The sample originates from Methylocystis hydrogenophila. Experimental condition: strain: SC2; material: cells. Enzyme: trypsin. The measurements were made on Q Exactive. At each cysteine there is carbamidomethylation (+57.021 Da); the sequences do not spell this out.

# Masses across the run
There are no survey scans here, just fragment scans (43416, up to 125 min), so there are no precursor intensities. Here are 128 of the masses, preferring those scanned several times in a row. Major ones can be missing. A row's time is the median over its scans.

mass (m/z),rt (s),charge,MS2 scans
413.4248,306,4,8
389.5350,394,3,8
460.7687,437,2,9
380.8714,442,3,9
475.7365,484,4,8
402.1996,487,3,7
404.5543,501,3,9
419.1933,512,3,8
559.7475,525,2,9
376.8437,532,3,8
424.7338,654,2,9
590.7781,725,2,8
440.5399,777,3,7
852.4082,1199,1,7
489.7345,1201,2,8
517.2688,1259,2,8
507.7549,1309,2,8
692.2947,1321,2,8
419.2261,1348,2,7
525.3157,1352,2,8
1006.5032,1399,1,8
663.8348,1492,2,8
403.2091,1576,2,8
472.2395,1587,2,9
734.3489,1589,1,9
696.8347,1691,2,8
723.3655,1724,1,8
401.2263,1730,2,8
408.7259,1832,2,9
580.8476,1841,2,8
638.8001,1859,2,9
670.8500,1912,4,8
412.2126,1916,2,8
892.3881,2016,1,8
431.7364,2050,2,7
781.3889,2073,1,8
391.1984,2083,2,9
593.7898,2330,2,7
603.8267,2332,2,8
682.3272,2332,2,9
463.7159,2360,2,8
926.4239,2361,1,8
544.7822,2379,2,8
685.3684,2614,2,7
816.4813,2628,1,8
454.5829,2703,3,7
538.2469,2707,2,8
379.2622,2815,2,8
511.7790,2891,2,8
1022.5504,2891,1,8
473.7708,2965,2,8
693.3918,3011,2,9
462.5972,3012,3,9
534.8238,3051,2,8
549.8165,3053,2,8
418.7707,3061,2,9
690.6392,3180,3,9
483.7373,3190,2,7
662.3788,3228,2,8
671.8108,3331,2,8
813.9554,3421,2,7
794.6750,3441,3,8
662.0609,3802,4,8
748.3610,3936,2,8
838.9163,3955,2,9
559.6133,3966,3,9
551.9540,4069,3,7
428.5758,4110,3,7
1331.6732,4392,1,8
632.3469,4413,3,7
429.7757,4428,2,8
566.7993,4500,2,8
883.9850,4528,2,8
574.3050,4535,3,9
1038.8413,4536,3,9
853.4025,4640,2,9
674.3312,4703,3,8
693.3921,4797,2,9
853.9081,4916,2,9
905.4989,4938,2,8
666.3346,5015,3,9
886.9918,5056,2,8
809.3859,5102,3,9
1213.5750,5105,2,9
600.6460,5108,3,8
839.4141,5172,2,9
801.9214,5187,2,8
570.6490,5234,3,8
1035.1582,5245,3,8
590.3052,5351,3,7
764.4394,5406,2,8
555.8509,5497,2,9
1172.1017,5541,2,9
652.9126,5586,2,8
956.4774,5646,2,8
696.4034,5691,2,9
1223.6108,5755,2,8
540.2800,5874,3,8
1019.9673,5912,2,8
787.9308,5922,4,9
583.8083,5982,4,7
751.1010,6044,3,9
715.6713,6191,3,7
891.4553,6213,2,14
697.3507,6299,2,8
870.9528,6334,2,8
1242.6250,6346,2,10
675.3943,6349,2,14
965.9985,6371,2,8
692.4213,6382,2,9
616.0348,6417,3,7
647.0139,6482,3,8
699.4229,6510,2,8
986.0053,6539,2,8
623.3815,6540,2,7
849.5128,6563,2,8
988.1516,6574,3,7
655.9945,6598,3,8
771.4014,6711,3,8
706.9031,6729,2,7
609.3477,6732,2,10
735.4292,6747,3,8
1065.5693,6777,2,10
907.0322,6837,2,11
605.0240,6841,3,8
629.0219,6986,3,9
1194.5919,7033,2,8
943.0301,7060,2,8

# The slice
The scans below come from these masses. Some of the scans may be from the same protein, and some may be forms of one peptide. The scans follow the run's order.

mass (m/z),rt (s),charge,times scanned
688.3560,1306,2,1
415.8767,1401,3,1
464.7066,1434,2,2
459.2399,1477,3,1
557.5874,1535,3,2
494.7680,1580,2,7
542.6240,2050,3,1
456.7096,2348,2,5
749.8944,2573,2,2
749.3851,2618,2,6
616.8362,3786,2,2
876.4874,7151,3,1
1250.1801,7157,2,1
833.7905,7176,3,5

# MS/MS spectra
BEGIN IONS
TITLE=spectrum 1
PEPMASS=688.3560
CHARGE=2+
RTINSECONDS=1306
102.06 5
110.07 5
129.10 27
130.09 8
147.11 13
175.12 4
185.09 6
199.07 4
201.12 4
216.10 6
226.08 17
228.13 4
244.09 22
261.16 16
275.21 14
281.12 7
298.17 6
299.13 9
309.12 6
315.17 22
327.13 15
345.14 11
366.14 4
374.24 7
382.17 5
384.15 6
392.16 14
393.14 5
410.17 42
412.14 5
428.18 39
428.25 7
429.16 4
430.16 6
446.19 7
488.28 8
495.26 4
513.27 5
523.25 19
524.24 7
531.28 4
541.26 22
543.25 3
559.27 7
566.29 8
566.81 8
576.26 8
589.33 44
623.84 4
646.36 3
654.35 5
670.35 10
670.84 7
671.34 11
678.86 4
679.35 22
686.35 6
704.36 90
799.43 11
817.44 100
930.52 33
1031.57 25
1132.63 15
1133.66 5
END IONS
Possible sequences:
1. ENTTIIDGAGEKK 99%
From: Chaperonin GroEL (groL, A0ABX6EJM1, Methylocystis rosea)
Peak identities: y1 147.11, y2 275.21, y6 589.33, y7 704.36, y8 817.44, y9 930.52, y10 1031.57, y11 1132.63, y11++ 566.81, y12++ 623.84, b2 244.09, b3 345.14, b4 446.19, b5 559.27, y1-H2O 129.10, y1-NH3 130.09, y7-H2O 686.35, y8-H2O 799.43, b2-H2O 226.08, b3-H2O 327.13, b4-H2O 428.18, b4-NH3 429.16, b5-H2O 541.26, b6-H2O 654.35, a1 102.06, a2 216.10, a5 531.28, precursor-H2O++ 679.35, int GEK 315.17

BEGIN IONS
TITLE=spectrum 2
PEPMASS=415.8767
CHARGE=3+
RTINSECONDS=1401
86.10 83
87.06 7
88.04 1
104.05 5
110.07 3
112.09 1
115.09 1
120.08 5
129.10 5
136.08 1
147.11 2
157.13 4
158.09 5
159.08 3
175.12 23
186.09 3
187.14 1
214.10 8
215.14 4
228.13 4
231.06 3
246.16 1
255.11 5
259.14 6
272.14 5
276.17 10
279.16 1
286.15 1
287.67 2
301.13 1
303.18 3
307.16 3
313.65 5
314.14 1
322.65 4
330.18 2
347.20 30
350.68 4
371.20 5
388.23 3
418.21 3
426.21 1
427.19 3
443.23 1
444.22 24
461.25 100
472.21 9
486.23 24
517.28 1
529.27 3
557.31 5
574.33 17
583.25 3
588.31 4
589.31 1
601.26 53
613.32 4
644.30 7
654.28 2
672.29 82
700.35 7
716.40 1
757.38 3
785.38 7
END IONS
Possible sequences:
1. DRVDDALNATR 99%
From: Chaperonin GroEL (groL, A0ABX6EJM1, Methylocystis rosea)
Peak identities: y1 175.12, y2 276.17, y3 347.20, y4 461.25, y5 574.33, y5++ 287.67, b2 272.14, b3 371.20, b4 486.23, b5 601.26, b5++ 301.13, b6 672.29, b7 785.38, y1-NH3 158.09, y2-NH3 259.14, y3-NH3 330.18, y4-H2O 443.23, y4-NH3 444.22, y5-NH3 557.31, y5-NH3++ 279.16, b2-NH3 255.11, b5-H2O 583.25, b6-H2O 654.28, a1 88.04, a6 644.30, a7 757.38, int NA 186.09, int LN 228.13, int DD 231.06, Imm-L/I 86.10, Imm-N 87.06, Imm-R-NH3 112.09

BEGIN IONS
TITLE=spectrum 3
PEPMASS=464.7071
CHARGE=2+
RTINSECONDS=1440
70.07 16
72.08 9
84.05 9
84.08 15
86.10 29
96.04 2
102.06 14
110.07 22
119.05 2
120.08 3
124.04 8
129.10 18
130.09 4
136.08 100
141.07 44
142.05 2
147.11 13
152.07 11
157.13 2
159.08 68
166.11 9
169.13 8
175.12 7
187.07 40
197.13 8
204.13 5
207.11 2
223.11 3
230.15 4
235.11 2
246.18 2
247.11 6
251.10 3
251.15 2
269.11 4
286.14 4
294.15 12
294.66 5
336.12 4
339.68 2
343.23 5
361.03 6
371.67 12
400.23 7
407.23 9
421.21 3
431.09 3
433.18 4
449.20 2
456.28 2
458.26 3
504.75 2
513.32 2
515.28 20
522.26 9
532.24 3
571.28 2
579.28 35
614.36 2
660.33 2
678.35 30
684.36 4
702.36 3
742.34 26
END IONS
Possible sequences:
1. GEYGDLM[Oxidation]K 99%
From: Chaperonin GroEL (groL, A0ABX6EJM1, Methylocystis rosea)
Peak identities: y1 147.11, y2 294.15, y3 407.23, y4 522.26, y5 579.28, y6 742.34, y6++ 371.67, b2 187.07, y1-H2O 129.10, y1-NH3 130.09, y2-CH4SO 230.15, y3-CH4SO 343.23, y4-CH4SO 458.26, y5-CH4SO 515.28, y6-CH4SO 678.35, y6-CH4SO++ 339.68, a2 159.08, int GDL 286.14, int YGD 336.12, int GDLM[Oxidation] 433.18, int YGDL 449.20, Imm-E-H2O 84.05, Imm-K-NH3 84.08, Imm-L/I 86.10, Imm-E 102.06, Imm-Y 136.08

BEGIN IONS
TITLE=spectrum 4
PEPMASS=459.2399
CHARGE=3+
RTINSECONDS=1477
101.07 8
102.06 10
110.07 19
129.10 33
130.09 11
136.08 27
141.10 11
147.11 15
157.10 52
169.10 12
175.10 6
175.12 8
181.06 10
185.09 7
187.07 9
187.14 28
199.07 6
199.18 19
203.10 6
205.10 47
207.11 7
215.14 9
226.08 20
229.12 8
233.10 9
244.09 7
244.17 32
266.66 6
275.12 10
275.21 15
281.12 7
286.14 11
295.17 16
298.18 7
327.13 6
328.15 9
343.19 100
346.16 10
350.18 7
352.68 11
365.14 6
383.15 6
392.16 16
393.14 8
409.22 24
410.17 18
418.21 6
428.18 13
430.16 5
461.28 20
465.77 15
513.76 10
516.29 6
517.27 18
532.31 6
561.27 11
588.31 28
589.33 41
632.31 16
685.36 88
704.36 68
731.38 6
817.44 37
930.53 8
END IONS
The same neutral mass as scan 1, at another charge, but 3 min later. Recurring here: scan 1's b2, y1, y2, y6, y7, y8 and y9.
Possible sequences:
1. ENTTIIDGAGEKK 99%
From: Chaperonin GroEL (groL, A0ABX6EJM1, Methylocystis rosea)
Peak identities: y1 147.11, y2 275.21, y4 461.28, y5 532.31, y5++ 266.66, y6 589.33, y6++ 295.17, y7 704.36, y7++ 352.68, y8 817.44, y8++ 409.22, y9 930.53, y9++ 465.77, y10++ 516.29, b2 244.09, y1-H2O 129.10, y1-NH3 130.09, b2-H2O 226.08, b3-H2O 327.13, b4-H2O 428.18, a1 102.06, int IDG 286.14
Apparently also in the isolation window: TMPAVNER, 2+, precursor 459.23. Ions: y1 175.12, b2 233.10, y3 418.21, y4 517.27, y5 588.31, y6 685.36

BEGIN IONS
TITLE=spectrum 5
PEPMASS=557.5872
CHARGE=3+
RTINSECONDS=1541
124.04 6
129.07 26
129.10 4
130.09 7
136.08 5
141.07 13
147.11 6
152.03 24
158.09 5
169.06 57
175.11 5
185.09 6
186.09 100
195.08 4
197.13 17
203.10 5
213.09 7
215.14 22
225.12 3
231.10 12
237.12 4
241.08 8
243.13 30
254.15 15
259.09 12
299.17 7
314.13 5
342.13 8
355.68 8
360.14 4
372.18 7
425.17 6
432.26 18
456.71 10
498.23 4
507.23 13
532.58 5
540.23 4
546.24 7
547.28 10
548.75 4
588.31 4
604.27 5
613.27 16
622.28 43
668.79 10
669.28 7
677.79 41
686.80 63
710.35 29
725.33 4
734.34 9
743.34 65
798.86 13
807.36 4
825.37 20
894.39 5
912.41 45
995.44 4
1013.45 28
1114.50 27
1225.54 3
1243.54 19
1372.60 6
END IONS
Possible sequences:
1. GQIEETTSDYDREK 99%
From: Chaperonin GroEL (groL, A0ABX6EJM1, Methylocystis rosea)
Peak identities: y1 147.11, y3 432.26, y4 547.28, y5 710.35, y5++ 355.68, y6 825.37, y7 912.41, y7++ 456.71, y8 1013.45, y8++ 507.23, y9 1114.50, y10 1243.54, y10++ 622.28, y11 1372.60, y11++ 686.80, y12++ 743.34, y13++ 807.36, b2 186.09, b3 299.17, y1-H2O 129.10, y1-NH3 130.09, y7-H2O 894.39, y8-H2O 995.44, y8-H2O++ 498.23, y9-H2O++ 548.75, y10-H2O 1225.54, y10-H2O++ 613.27, y11-H2O++ 677.79, y12-H2O++ 734.34, y13-NH3++ 798.86, b2-NH3 169.06, b5-NH3 540.23, a2 158.09, int TT-CO 175.11, int TT-H2O 185.09, int TT 203.10, int ET-H2O 213.09, int IE-CO 215.14, int IE-H2O 225.12, int ET 231.10, int EE-H2O 241.08, int IE 243.13, int EE 259.09, int EET-H2O 342.13, int EET 360.14, int IEE 372.18, Imm-Y 136.08

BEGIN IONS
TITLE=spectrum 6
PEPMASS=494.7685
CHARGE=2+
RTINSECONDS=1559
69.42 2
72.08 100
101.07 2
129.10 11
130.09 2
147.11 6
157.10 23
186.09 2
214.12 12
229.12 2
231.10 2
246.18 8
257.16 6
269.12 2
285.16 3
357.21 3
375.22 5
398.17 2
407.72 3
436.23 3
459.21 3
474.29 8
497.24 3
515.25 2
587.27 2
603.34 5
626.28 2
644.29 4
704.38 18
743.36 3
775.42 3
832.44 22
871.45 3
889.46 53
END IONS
Possible sequences:
1. VGGATEVEVK 99%
From: Chaperonin GroEL (groL, A0ABX6EJM1, Methylocystis rosea)
Peak identities: y1 147.11, y2 246.18, y3 375.22, y4 474.29, y5 603.34, y6 704.38, y7 775.42, y8 832.44, y9 889.46, b2 157.10, b3 214.12, b4 285.16, b6 515.25, b8 743.36, y1-NH3 130.09, y3-H2O 357.21, y8-H2O++ 407.72, y9-H2O 871.45, y9-H2O++ 436.23, b6-H2O 497.24, a2 129.10, a4 257.16, int GGA 186.09, int EV 229.12, int TE 231.10, int TEVE 459.21, Imm-V 72.08

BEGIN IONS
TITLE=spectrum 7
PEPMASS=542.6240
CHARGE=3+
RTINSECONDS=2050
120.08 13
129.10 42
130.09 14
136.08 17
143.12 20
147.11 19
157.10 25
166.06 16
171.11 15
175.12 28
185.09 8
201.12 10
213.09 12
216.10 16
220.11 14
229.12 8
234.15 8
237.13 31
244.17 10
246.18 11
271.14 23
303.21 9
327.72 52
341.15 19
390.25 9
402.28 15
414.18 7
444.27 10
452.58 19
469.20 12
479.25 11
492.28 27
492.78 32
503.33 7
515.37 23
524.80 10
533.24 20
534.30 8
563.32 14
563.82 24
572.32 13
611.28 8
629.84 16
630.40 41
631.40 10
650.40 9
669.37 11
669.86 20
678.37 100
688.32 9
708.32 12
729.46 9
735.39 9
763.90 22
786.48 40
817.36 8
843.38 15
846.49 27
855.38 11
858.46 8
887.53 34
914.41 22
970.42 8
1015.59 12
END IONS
Possible sequences:
1. VGNPDQQTGVDIVRK 99%
From: Chaperonin GroEL (groL, A0ABX6EJM1, Methylocystis rosea)
Peak identities: y1 147.11, y2 303.21, y3 402.28, y4 515.37, y5 630.40, y6 729.46, y7 786.48, y8 887.53, y8++ 444.27, y9 1015.59, y10++ 572.32, y11++ 629.84, y12++ 678.37, y12+++ 452.58, y13++ 735.39, y14++ 763.90, b2 157.10, b3 271.14, b6 611.28, y1-NH3 130.09, y10-H2O++ 563.32, y10-NH3++ 563.82, y12-H2O++ 669.37, y12-NH3++ 669.86, a2 129.10, int PD-CO 185.09, int DI-CO 201.12, int PD 213.09, int DI 229.12, int PDQ 341.15, int PDQQ 469.20

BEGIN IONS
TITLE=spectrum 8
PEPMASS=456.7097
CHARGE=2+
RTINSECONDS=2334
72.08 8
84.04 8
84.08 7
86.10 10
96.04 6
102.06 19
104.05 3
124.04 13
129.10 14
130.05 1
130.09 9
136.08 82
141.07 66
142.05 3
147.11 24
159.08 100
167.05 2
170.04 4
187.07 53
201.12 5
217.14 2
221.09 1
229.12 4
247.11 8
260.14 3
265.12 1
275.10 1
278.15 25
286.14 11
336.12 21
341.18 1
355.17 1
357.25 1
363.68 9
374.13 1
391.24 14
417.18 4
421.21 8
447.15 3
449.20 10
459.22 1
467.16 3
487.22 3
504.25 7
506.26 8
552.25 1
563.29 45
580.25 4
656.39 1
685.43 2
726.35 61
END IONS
Against scan 3, the neutral mass is about 15.99 Da lighter. Recurring here: that scan's b2 and y1. Shifted by that mass: that scan's y2 to 278.15, y3 to 391.24, y4 to 506.26, y5 to 563.29, y6 to 726.35.
Possible sequences:
1. GEYGDLMK 99%
From: Chaperonin GroEL (groL, A0ABX6EJM1, Methylocystis rosea)
Peak identities: y1 147.11, y2 278.15, y3 391.24, y4 506.26, y5 563.29, y6 726.35, y6++ 363.68, b2 187.07, y1-H2O 129.10, y1-NH3 130.09, y2-H2O 260.14, y6-NH3++ 355.17, a2 159.08, int DL-CO 201.12, int YG 221.09, int DL 229.12, int GDL 286.14, int YGD 336.12, int GDLM 417.18, int YGDL 449.20, Imm-E-H2O 84.04, Imm-K-NH3 84.08, Imm-L/I 86.10, Imm-E 102.06, Imm-M 104.05, Imm-Y 136.08

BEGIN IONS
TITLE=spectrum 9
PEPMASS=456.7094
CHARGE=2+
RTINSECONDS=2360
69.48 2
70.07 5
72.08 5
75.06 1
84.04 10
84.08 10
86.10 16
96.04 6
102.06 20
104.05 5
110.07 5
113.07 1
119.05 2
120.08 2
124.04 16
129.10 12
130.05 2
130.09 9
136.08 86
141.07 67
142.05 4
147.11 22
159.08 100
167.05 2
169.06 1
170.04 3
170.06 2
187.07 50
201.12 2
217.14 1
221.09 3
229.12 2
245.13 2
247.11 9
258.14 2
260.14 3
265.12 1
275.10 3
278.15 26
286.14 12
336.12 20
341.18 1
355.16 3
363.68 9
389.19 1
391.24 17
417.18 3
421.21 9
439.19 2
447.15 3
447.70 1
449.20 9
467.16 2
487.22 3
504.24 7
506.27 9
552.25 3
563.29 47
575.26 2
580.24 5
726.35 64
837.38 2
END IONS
The same precursor as scan 8 and at about the same time. The peaks in common include that scan's b2, y1, y2, y3, y4, y5, y6 and y6++.
Possible sequences:
1. GEYGDLMK 99%
From: Chaperonin GroEL (groL, A0ABX6EJM1, Methylocystis rosea)
Peak identities: y1 147.11, y2 278.15, y3 391.24, y4 506.27, y5 563.29, y6 726.35, y6++ 363.68, b2 187.07, y1-H2O 129.10, y1-NH3 130.09, y2-H2O 260.14, y6-NH3++ 355.16, y7-H2O 837.38, b2-H2O 169.06, a2 159.08, precursor-H2O++ 447.70, int DL-CO 201.12, int LM-CO 217.14, int YG 221.09, int DL 229.12, int LM 245.13, int GDL 286.14, int YGD 336.12, int GDLM 417.18, int YGDL 449.20, Imm-E-H2O 84.04, Imm-K-NH3 84.08, Imm-L/I 86.10, Imm-E 102.06, Imm-M 104.05, Imm-Y 136.08

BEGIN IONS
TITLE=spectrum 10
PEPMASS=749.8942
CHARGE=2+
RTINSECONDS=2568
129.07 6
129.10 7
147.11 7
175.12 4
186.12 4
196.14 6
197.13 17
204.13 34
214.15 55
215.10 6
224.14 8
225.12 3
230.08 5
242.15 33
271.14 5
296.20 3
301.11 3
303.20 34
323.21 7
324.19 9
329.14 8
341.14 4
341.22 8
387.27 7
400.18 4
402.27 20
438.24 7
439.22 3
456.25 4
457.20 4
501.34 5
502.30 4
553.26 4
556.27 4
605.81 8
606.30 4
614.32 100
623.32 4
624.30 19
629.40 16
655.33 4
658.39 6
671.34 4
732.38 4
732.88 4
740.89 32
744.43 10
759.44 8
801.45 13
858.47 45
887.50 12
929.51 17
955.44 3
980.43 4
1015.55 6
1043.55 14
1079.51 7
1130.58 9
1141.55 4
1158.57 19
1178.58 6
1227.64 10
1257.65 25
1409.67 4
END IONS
Possible sequences:
1. QIVDNAGGDGAVVVGK 99%
From: Chaperonin GroEL (groL, A0ABX6EJM1, Methylocystis rosea)
Peak identities: y1 147.11, y2 204.13, y3 303.20, y4 402.27, y5 501.34, y7 629.40, y8 744.43, y9 801.45, y10 858.47, y11 929.51, y12 1043.55, y13 1158.57, y14 1257.65, b2 242.15, b3 341.22, b4 456.25, y1-H2O 129.10, y2-H2O 186.12, y13-NH3 1141.55, b2-H2O 224.14, b2-NH3 225.12, b3-H2O 323.21, b3-NH3 324.19, b4-H2O 438.24, b4-NH3 439.22, b5-NH3 553.26, b6-H2O 623.32, b6-NH3 624.30, b11-H2O 980.43, b12-H2O 1079.51, b13-H2O 1178.58, a2 214.15, precursor-H2O++ 740.89, int AG 129.07, int VD 215.10, int DN 230.08, int DNA 301.11, int VDN 329.14, int VDNA 400.18
Apparently also in the isolation window: VGNPDQQTGVDIVR, 2+, precursor 749.38. Ions: y1 175.12, b3 271.14, y3 387.27, y4 502.30, y6 658.39, y7 759.44, y8 887.50, y9 1015.55, y10 1130.58, y11 1227.64

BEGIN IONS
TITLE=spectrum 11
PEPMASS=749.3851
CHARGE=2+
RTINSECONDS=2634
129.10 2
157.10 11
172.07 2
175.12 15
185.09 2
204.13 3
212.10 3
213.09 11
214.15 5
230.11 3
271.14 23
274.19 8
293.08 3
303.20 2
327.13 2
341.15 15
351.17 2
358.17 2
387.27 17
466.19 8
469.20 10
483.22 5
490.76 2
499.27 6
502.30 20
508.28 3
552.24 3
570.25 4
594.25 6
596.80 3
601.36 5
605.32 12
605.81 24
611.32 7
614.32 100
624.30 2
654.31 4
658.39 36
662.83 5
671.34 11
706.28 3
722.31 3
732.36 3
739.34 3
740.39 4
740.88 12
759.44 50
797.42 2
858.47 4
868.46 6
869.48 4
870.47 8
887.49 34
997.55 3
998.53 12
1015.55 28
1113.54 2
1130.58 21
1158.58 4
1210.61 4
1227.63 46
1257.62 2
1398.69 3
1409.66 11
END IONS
Against scan 7, the neutral mass is about 128.09 Da lighter. The peaks in common include scan 7's b2 and b3. Moved by the same mass: that scan's y2 to 175.12 (y1 here), y3 to 274.19 (y2 here), y4 to 387.27 (y3 here), y5 to 502.30 (y4 here), y6 to 601.36 (y5 here).
Possible sequences:
1. VGNPDQQTGVDIVR 99%
From: Chaperonin GroEL (groL, A0ABX6EJM1, Methylocystis rosea)
Peak identities: y1 175.12, y2 274.19, y3 387.27, y4 502.30, y5 601.36, y6 658.39, y7 759.44, y8 887.49, y9 1015.55, y9++ 508.28, y10 1130.58, y11 1227.63, y11++ 614.32, y12++ 671.34, y13 1398.69, b2 157.10, b3 271.14, b5 483.22, b7 739.34, y8-H2O 869.48, y8-NH3 870.47, y9-H2O 997.55, y9-NH3 998.53, y9-H2O++ 499.27, y11-NH3 1210.61, y11-H2O++ 605.32, y11-NH3++ 605.81, y12-NH3++ 662.83, b4-NH3 351.17, b5-NH3 466.19, b6-NH3 594.25, b7-NH3 722.31, a2 129.10, precursor-NH3++ 740.88, int GN 172.07, int PD-CO 185.09, int NP 212.10, int PD 213.09, int QT 230.11, int NPD 327.13, int PDQ 341.15, int QQT 358.17, int PDQQ 469.20

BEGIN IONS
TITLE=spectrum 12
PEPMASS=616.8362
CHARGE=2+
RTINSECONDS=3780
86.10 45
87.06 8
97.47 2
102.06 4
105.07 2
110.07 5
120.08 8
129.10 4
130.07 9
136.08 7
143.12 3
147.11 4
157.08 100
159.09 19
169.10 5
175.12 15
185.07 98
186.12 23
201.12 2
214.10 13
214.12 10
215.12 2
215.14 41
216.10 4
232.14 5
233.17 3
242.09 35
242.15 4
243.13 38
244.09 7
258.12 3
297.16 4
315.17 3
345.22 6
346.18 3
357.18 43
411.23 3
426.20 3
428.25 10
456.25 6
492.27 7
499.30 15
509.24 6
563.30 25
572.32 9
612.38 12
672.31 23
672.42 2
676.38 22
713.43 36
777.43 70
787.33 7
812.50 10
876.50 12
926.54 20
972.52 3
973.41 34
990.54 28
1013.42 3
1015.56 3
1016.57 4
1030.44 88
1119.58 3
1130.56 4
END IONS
Possible sequences:
1. LENVTLAM[Oxidation]LGR 99%
From: Chaperonin GroEL (groL, A0ABX6EJM1, Methylocystis rosea)
Peak identities: y1 175.12, y2 232.14, y3 345.22, y5 563.30, y6 676.38, y7 777.43, y8 876.50, y9 990.54, y10 1119.58, b2 243.13, b3 357.18, b4 456.25, y5-CH4SO 499.30, y6-CH4SO 612.38, y7-CH4SO 713.43, y8-CH4SO 812.50, y9-CH4SO 926.54, a2 215.14, a4 428.25, int NVT-H2O 297.16, int NVT 315.17, Imm-L/I 86.10, Imm-N 87.06, Imm-E 102.06

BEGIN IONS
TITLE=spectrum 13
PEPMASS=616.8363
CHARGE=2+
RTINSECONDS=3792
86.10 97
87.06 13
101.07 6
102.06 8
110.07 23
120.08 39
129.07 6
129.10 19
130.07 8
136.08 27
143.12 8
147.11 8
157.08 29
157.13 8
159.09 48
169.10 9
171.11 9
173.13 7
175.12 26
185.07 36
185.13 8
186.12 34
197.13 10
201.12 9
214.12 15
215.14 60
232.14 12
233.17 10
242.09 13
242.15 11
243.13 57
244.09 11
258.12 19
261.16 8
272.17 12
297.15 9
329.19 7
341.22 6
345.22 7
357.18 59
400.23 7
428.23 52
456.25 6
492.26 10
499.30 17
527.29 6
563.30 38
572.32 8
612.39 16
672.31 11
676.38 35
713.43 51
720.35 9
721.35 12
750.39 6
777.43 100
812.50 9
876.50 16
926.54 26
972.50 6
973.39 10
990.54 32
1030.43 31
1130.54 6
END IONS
Same precursor as scan 12 and at about the same time. The peaks in common include that scan's y1, y2, y3, y5, y6, y7, y8 and y9.
Possible sequences:
1. LENVTLAM[Oxidation]LGR 99%
From: Chaperonin GroEL (groL, A0ABX6EJM1, Methylocystis rosea)
Peak identities: y1 175.12, y2 232.14, y3 345.22, y4 492.26, y5 563.30, y6 676.38, y7 777.43, y8 876.50, y9 990.54, b2 243.13, b3 357.18, b4 456.25, y5-CH4SO 499.30, y6-CH4SO 612.39, y7-CH4SO 713.43, y8-CH4SO 812.50, y9-CH4SO 926.54, a2 215.14, int LG-CO 143.12, int LA-CO 157.13, int LG 171.11, int VT-CO 173.13, int LA 185.13, int NV-CO 186.12, int VT 201.12, int NV 214.12, int EN 244.09, Imm-L/I 86.10, Imm-N 87.06, Imm-E 102.06

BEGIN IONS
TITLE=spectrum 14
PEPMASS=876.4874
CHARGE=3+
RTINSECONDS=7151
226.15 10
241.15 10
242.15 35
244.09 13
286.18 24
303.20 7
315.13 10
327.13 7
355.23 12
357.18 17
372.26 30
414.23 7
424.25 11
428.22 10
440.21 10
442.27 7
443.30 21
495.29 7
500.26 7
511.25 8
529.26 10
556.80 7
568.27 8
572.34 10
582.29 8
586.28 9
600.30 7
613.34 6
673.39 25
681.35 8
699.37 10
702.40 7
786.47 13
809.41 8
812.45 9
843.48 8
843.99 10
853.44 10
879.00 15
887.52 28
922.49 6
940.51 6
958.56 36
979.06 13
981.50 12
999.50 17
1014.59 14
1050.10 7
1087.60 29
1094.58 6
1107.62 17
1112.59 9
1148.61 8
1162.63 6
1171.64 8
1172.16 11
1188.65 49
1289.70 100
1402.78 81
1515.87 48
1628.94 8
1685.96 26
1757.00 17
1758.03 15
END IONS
Possible sequences:
1. TALQDAASIAGLIITTEATITEAPKK 99%
From: Chaperonin GroEL (groL, A0ABX6EJM1, Methylocystis rosea)
Peak identities: y3 372.26, y4 443.30, y5 572.34, y6 673.39, y7 786.47, y8 887.52, y9 958.56, y10 1087.60, y11 1188.65, y12 1289.70, y13 1402.78, y14 1515.87, y15 1628.94, y16 1685.96, y16++ 843.48, y17 1757.00, y17++ 879.00, y19++ 979.06, y20++ 1014.59, y21++ 1050.10, y22++ 1107.62, y23++ 1171.64, b3 286.18, b4 414.23, b5 529.26, b6 600.30, b11 999.50, b12 1112.59, y3-NH3 355.23, y23-H2O++ 1162.63, b5-H2O 511.25, b6-H2O 582.29, b9-H2O 853.44, b11-H2O 981.50, b12-H2O 1094.58, int PK 226.15, int LQ 242.15, int QD 244.09, int QDA 315.13, int LQD 357.18, int ALQD 428.22, y16++ 13C 843.99

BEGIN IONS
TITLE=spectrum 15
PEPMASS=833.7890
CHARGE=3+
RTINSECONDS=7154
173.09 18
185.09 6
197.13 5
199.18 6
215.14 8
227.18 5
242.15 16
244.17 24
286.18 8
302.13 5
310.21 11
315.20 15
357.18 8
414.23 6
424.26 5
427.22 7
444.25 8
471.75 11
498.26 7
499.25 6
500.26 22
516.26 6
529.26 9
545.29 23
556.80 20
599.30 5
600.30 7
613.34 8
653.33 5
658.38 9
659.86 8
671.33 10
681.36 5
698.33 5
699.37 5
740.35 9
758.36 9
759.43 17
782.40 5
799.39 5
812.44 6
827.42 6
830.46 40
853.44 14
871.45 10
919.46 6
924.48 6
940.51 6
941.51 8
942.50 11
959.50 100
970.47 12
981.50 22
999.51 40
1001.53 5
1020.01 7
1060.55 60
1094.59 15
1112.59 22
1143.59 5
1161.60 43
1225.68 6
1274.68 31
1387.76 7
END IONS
Against scan 14, the neutral mass is about 128.10 Da lighter. Recurring here: that scan's b3, b4, b5, b6, b11 and b12. Moved by the same mass: scan 14's y3 to 244.17 (y2 here), y4 to 315.20 (y3 here), y5 to 444.25 (y4 here), y6 to 545.29 (y5 here), y7 to 658.38 (y6 here).
Possible sequences:
1. TALQDAASIAGLIITTEATITEAPK 99%
From: Chaperonin GroEL (groL, A0ABX6EJM1, Methylocystis rosea)
Peak identities: y2 244.17, y3 315.20, y4 444.25, y5 545.29, y6 658.38, y7 759.43, y8 830.46, y9 959.50, y10 1060.55, y11 1161.60, y12 1274.68, y13 1387.76, b2 173.09, b3 286.18, b4 414.23, b5 529.26, b6 600.30, b7 671.33, b8 758.36, b9 871.45, b10 942.50, b11 999.51, b12 1112.59, b13 1225.68, y11-H2O 1143.59, b7-H2O 653.33, b8-H2O 740.35, b9-H2O 853.44, b10-H2O 924.48, b11-H2O 981.50, b12-H2O 1094.59, int IT-H2O 197.13, int LI-CO 199.18, int IT 215.14, int LI 227.18, int LQ 242.15, int TEA 302.13, int LQD 357.18

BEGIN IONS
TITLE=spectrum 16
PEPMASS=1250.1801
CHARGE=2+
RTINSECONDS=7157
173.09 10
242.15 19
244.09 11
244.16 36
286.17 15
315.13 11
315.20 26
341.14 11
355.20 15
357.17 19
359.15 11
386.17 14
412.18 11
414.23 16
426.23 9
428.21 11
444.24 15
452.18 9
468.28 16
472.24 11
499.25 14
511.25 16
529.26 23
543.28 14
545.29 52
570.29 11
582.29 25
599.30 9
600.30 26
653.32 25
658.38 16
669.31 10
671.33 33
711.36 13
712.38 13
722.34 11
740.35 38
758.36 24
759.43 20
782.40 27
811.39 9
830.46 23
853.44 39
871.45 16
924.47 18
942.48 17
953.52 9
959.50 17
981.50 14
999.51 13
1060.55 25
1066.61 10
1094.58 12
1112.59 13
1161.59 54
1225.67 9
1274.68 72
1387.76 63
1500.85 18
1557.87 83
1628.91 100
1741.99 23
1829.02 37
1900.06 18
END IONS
Same neutral mass as scan 15, in a different charge state and at about the same time. The peaks in common include that scan's y6, y7, y8, y9, y10, y11, y12 and y13.
Possible sequences:
1. TALQDAASIAGLIITTEATITEAPK 99%
From: Chaperonin GroEL (groL, A0ABX6EJM1, Methylocystis rosea)
Peak identities: y2 244.16, y3 315.20, y4 444.24, y5 545.29, y6 658.38, y7 759.43, y8 830.46, y9 959.50, y10 1060.55, y11 1161.59, y12 1274.68, y13 1387.76, y14 1500.85, y15 1557.87, y16 1628.91, y17 1741.99, y18 1829.02, y19 1900.06, b2 173.09, b3 286.17, b4 414.23, b5 529.26, b6 600.30, b7 671.33, b8 758.36, b9 871.45, b10 942.48, b11 999.51, b12 1112.59, b13 1225.67, y4-H2O 426.23, b5-H2O 511.25, b6-H2O 582.29, b7-H2O 653.32, b8-H2O 740.35, b9-H2O 853.44, b10-H2O 924.47, b11-H2O 981.50, b12-H2O 1094.58, int LQ 242.15, int QD 244.09, int QDA 315.13, int LQD 357.17, int QDAA 386.17, int ALQD 428.21

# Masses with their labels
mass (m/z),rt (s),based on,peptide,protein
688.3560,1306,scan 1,ENTTIIDGAGEKK,groL
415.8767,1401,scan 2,DRVDDALNATR,groL
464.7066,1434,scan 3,GEYGDLM[Oxidation]K,groL
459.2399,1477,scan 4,ENTTIIDGAGEKK,groL
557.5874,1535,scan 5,GQIEETTSDYDREK,groL
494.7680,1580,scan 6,VGGATEVEVK,groL
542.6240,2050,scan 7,VGNPDQQTGVDIVRK,groL
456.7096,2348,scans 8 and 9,GEYGDLMK,groL
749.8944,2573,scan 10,QIVDNAGGDGAVVVGK,groL
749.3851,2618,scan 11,VGNPDQQTGVDIVR,groL
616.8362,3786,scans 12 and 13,LENVTLAM[Oxidation]LGR,groL
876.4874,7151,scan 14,TALQDAASIAGLIITTEATITEAPKK,groL
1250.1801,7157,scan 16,TALQDAASIAGLIITTEATITEAPK,groL
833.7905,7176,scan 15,TALQDAASIAGLIITTEATITEAPK,groL

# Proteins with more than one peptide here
- Scans 1, 2, 3, 4, 5, 6, 7, 8, 9, 10, 11, 12, 13, 14, 15 and 16: 11 peptides of Chaperonin GroEL (groL, A0ABX6EJM1, Methylocystis rosea). These scans cover residues 309-319, 328-340, 351-364, 381-390, 394-404, 431-445, 453-468, 484-491 and 503-528 of its 545 residues.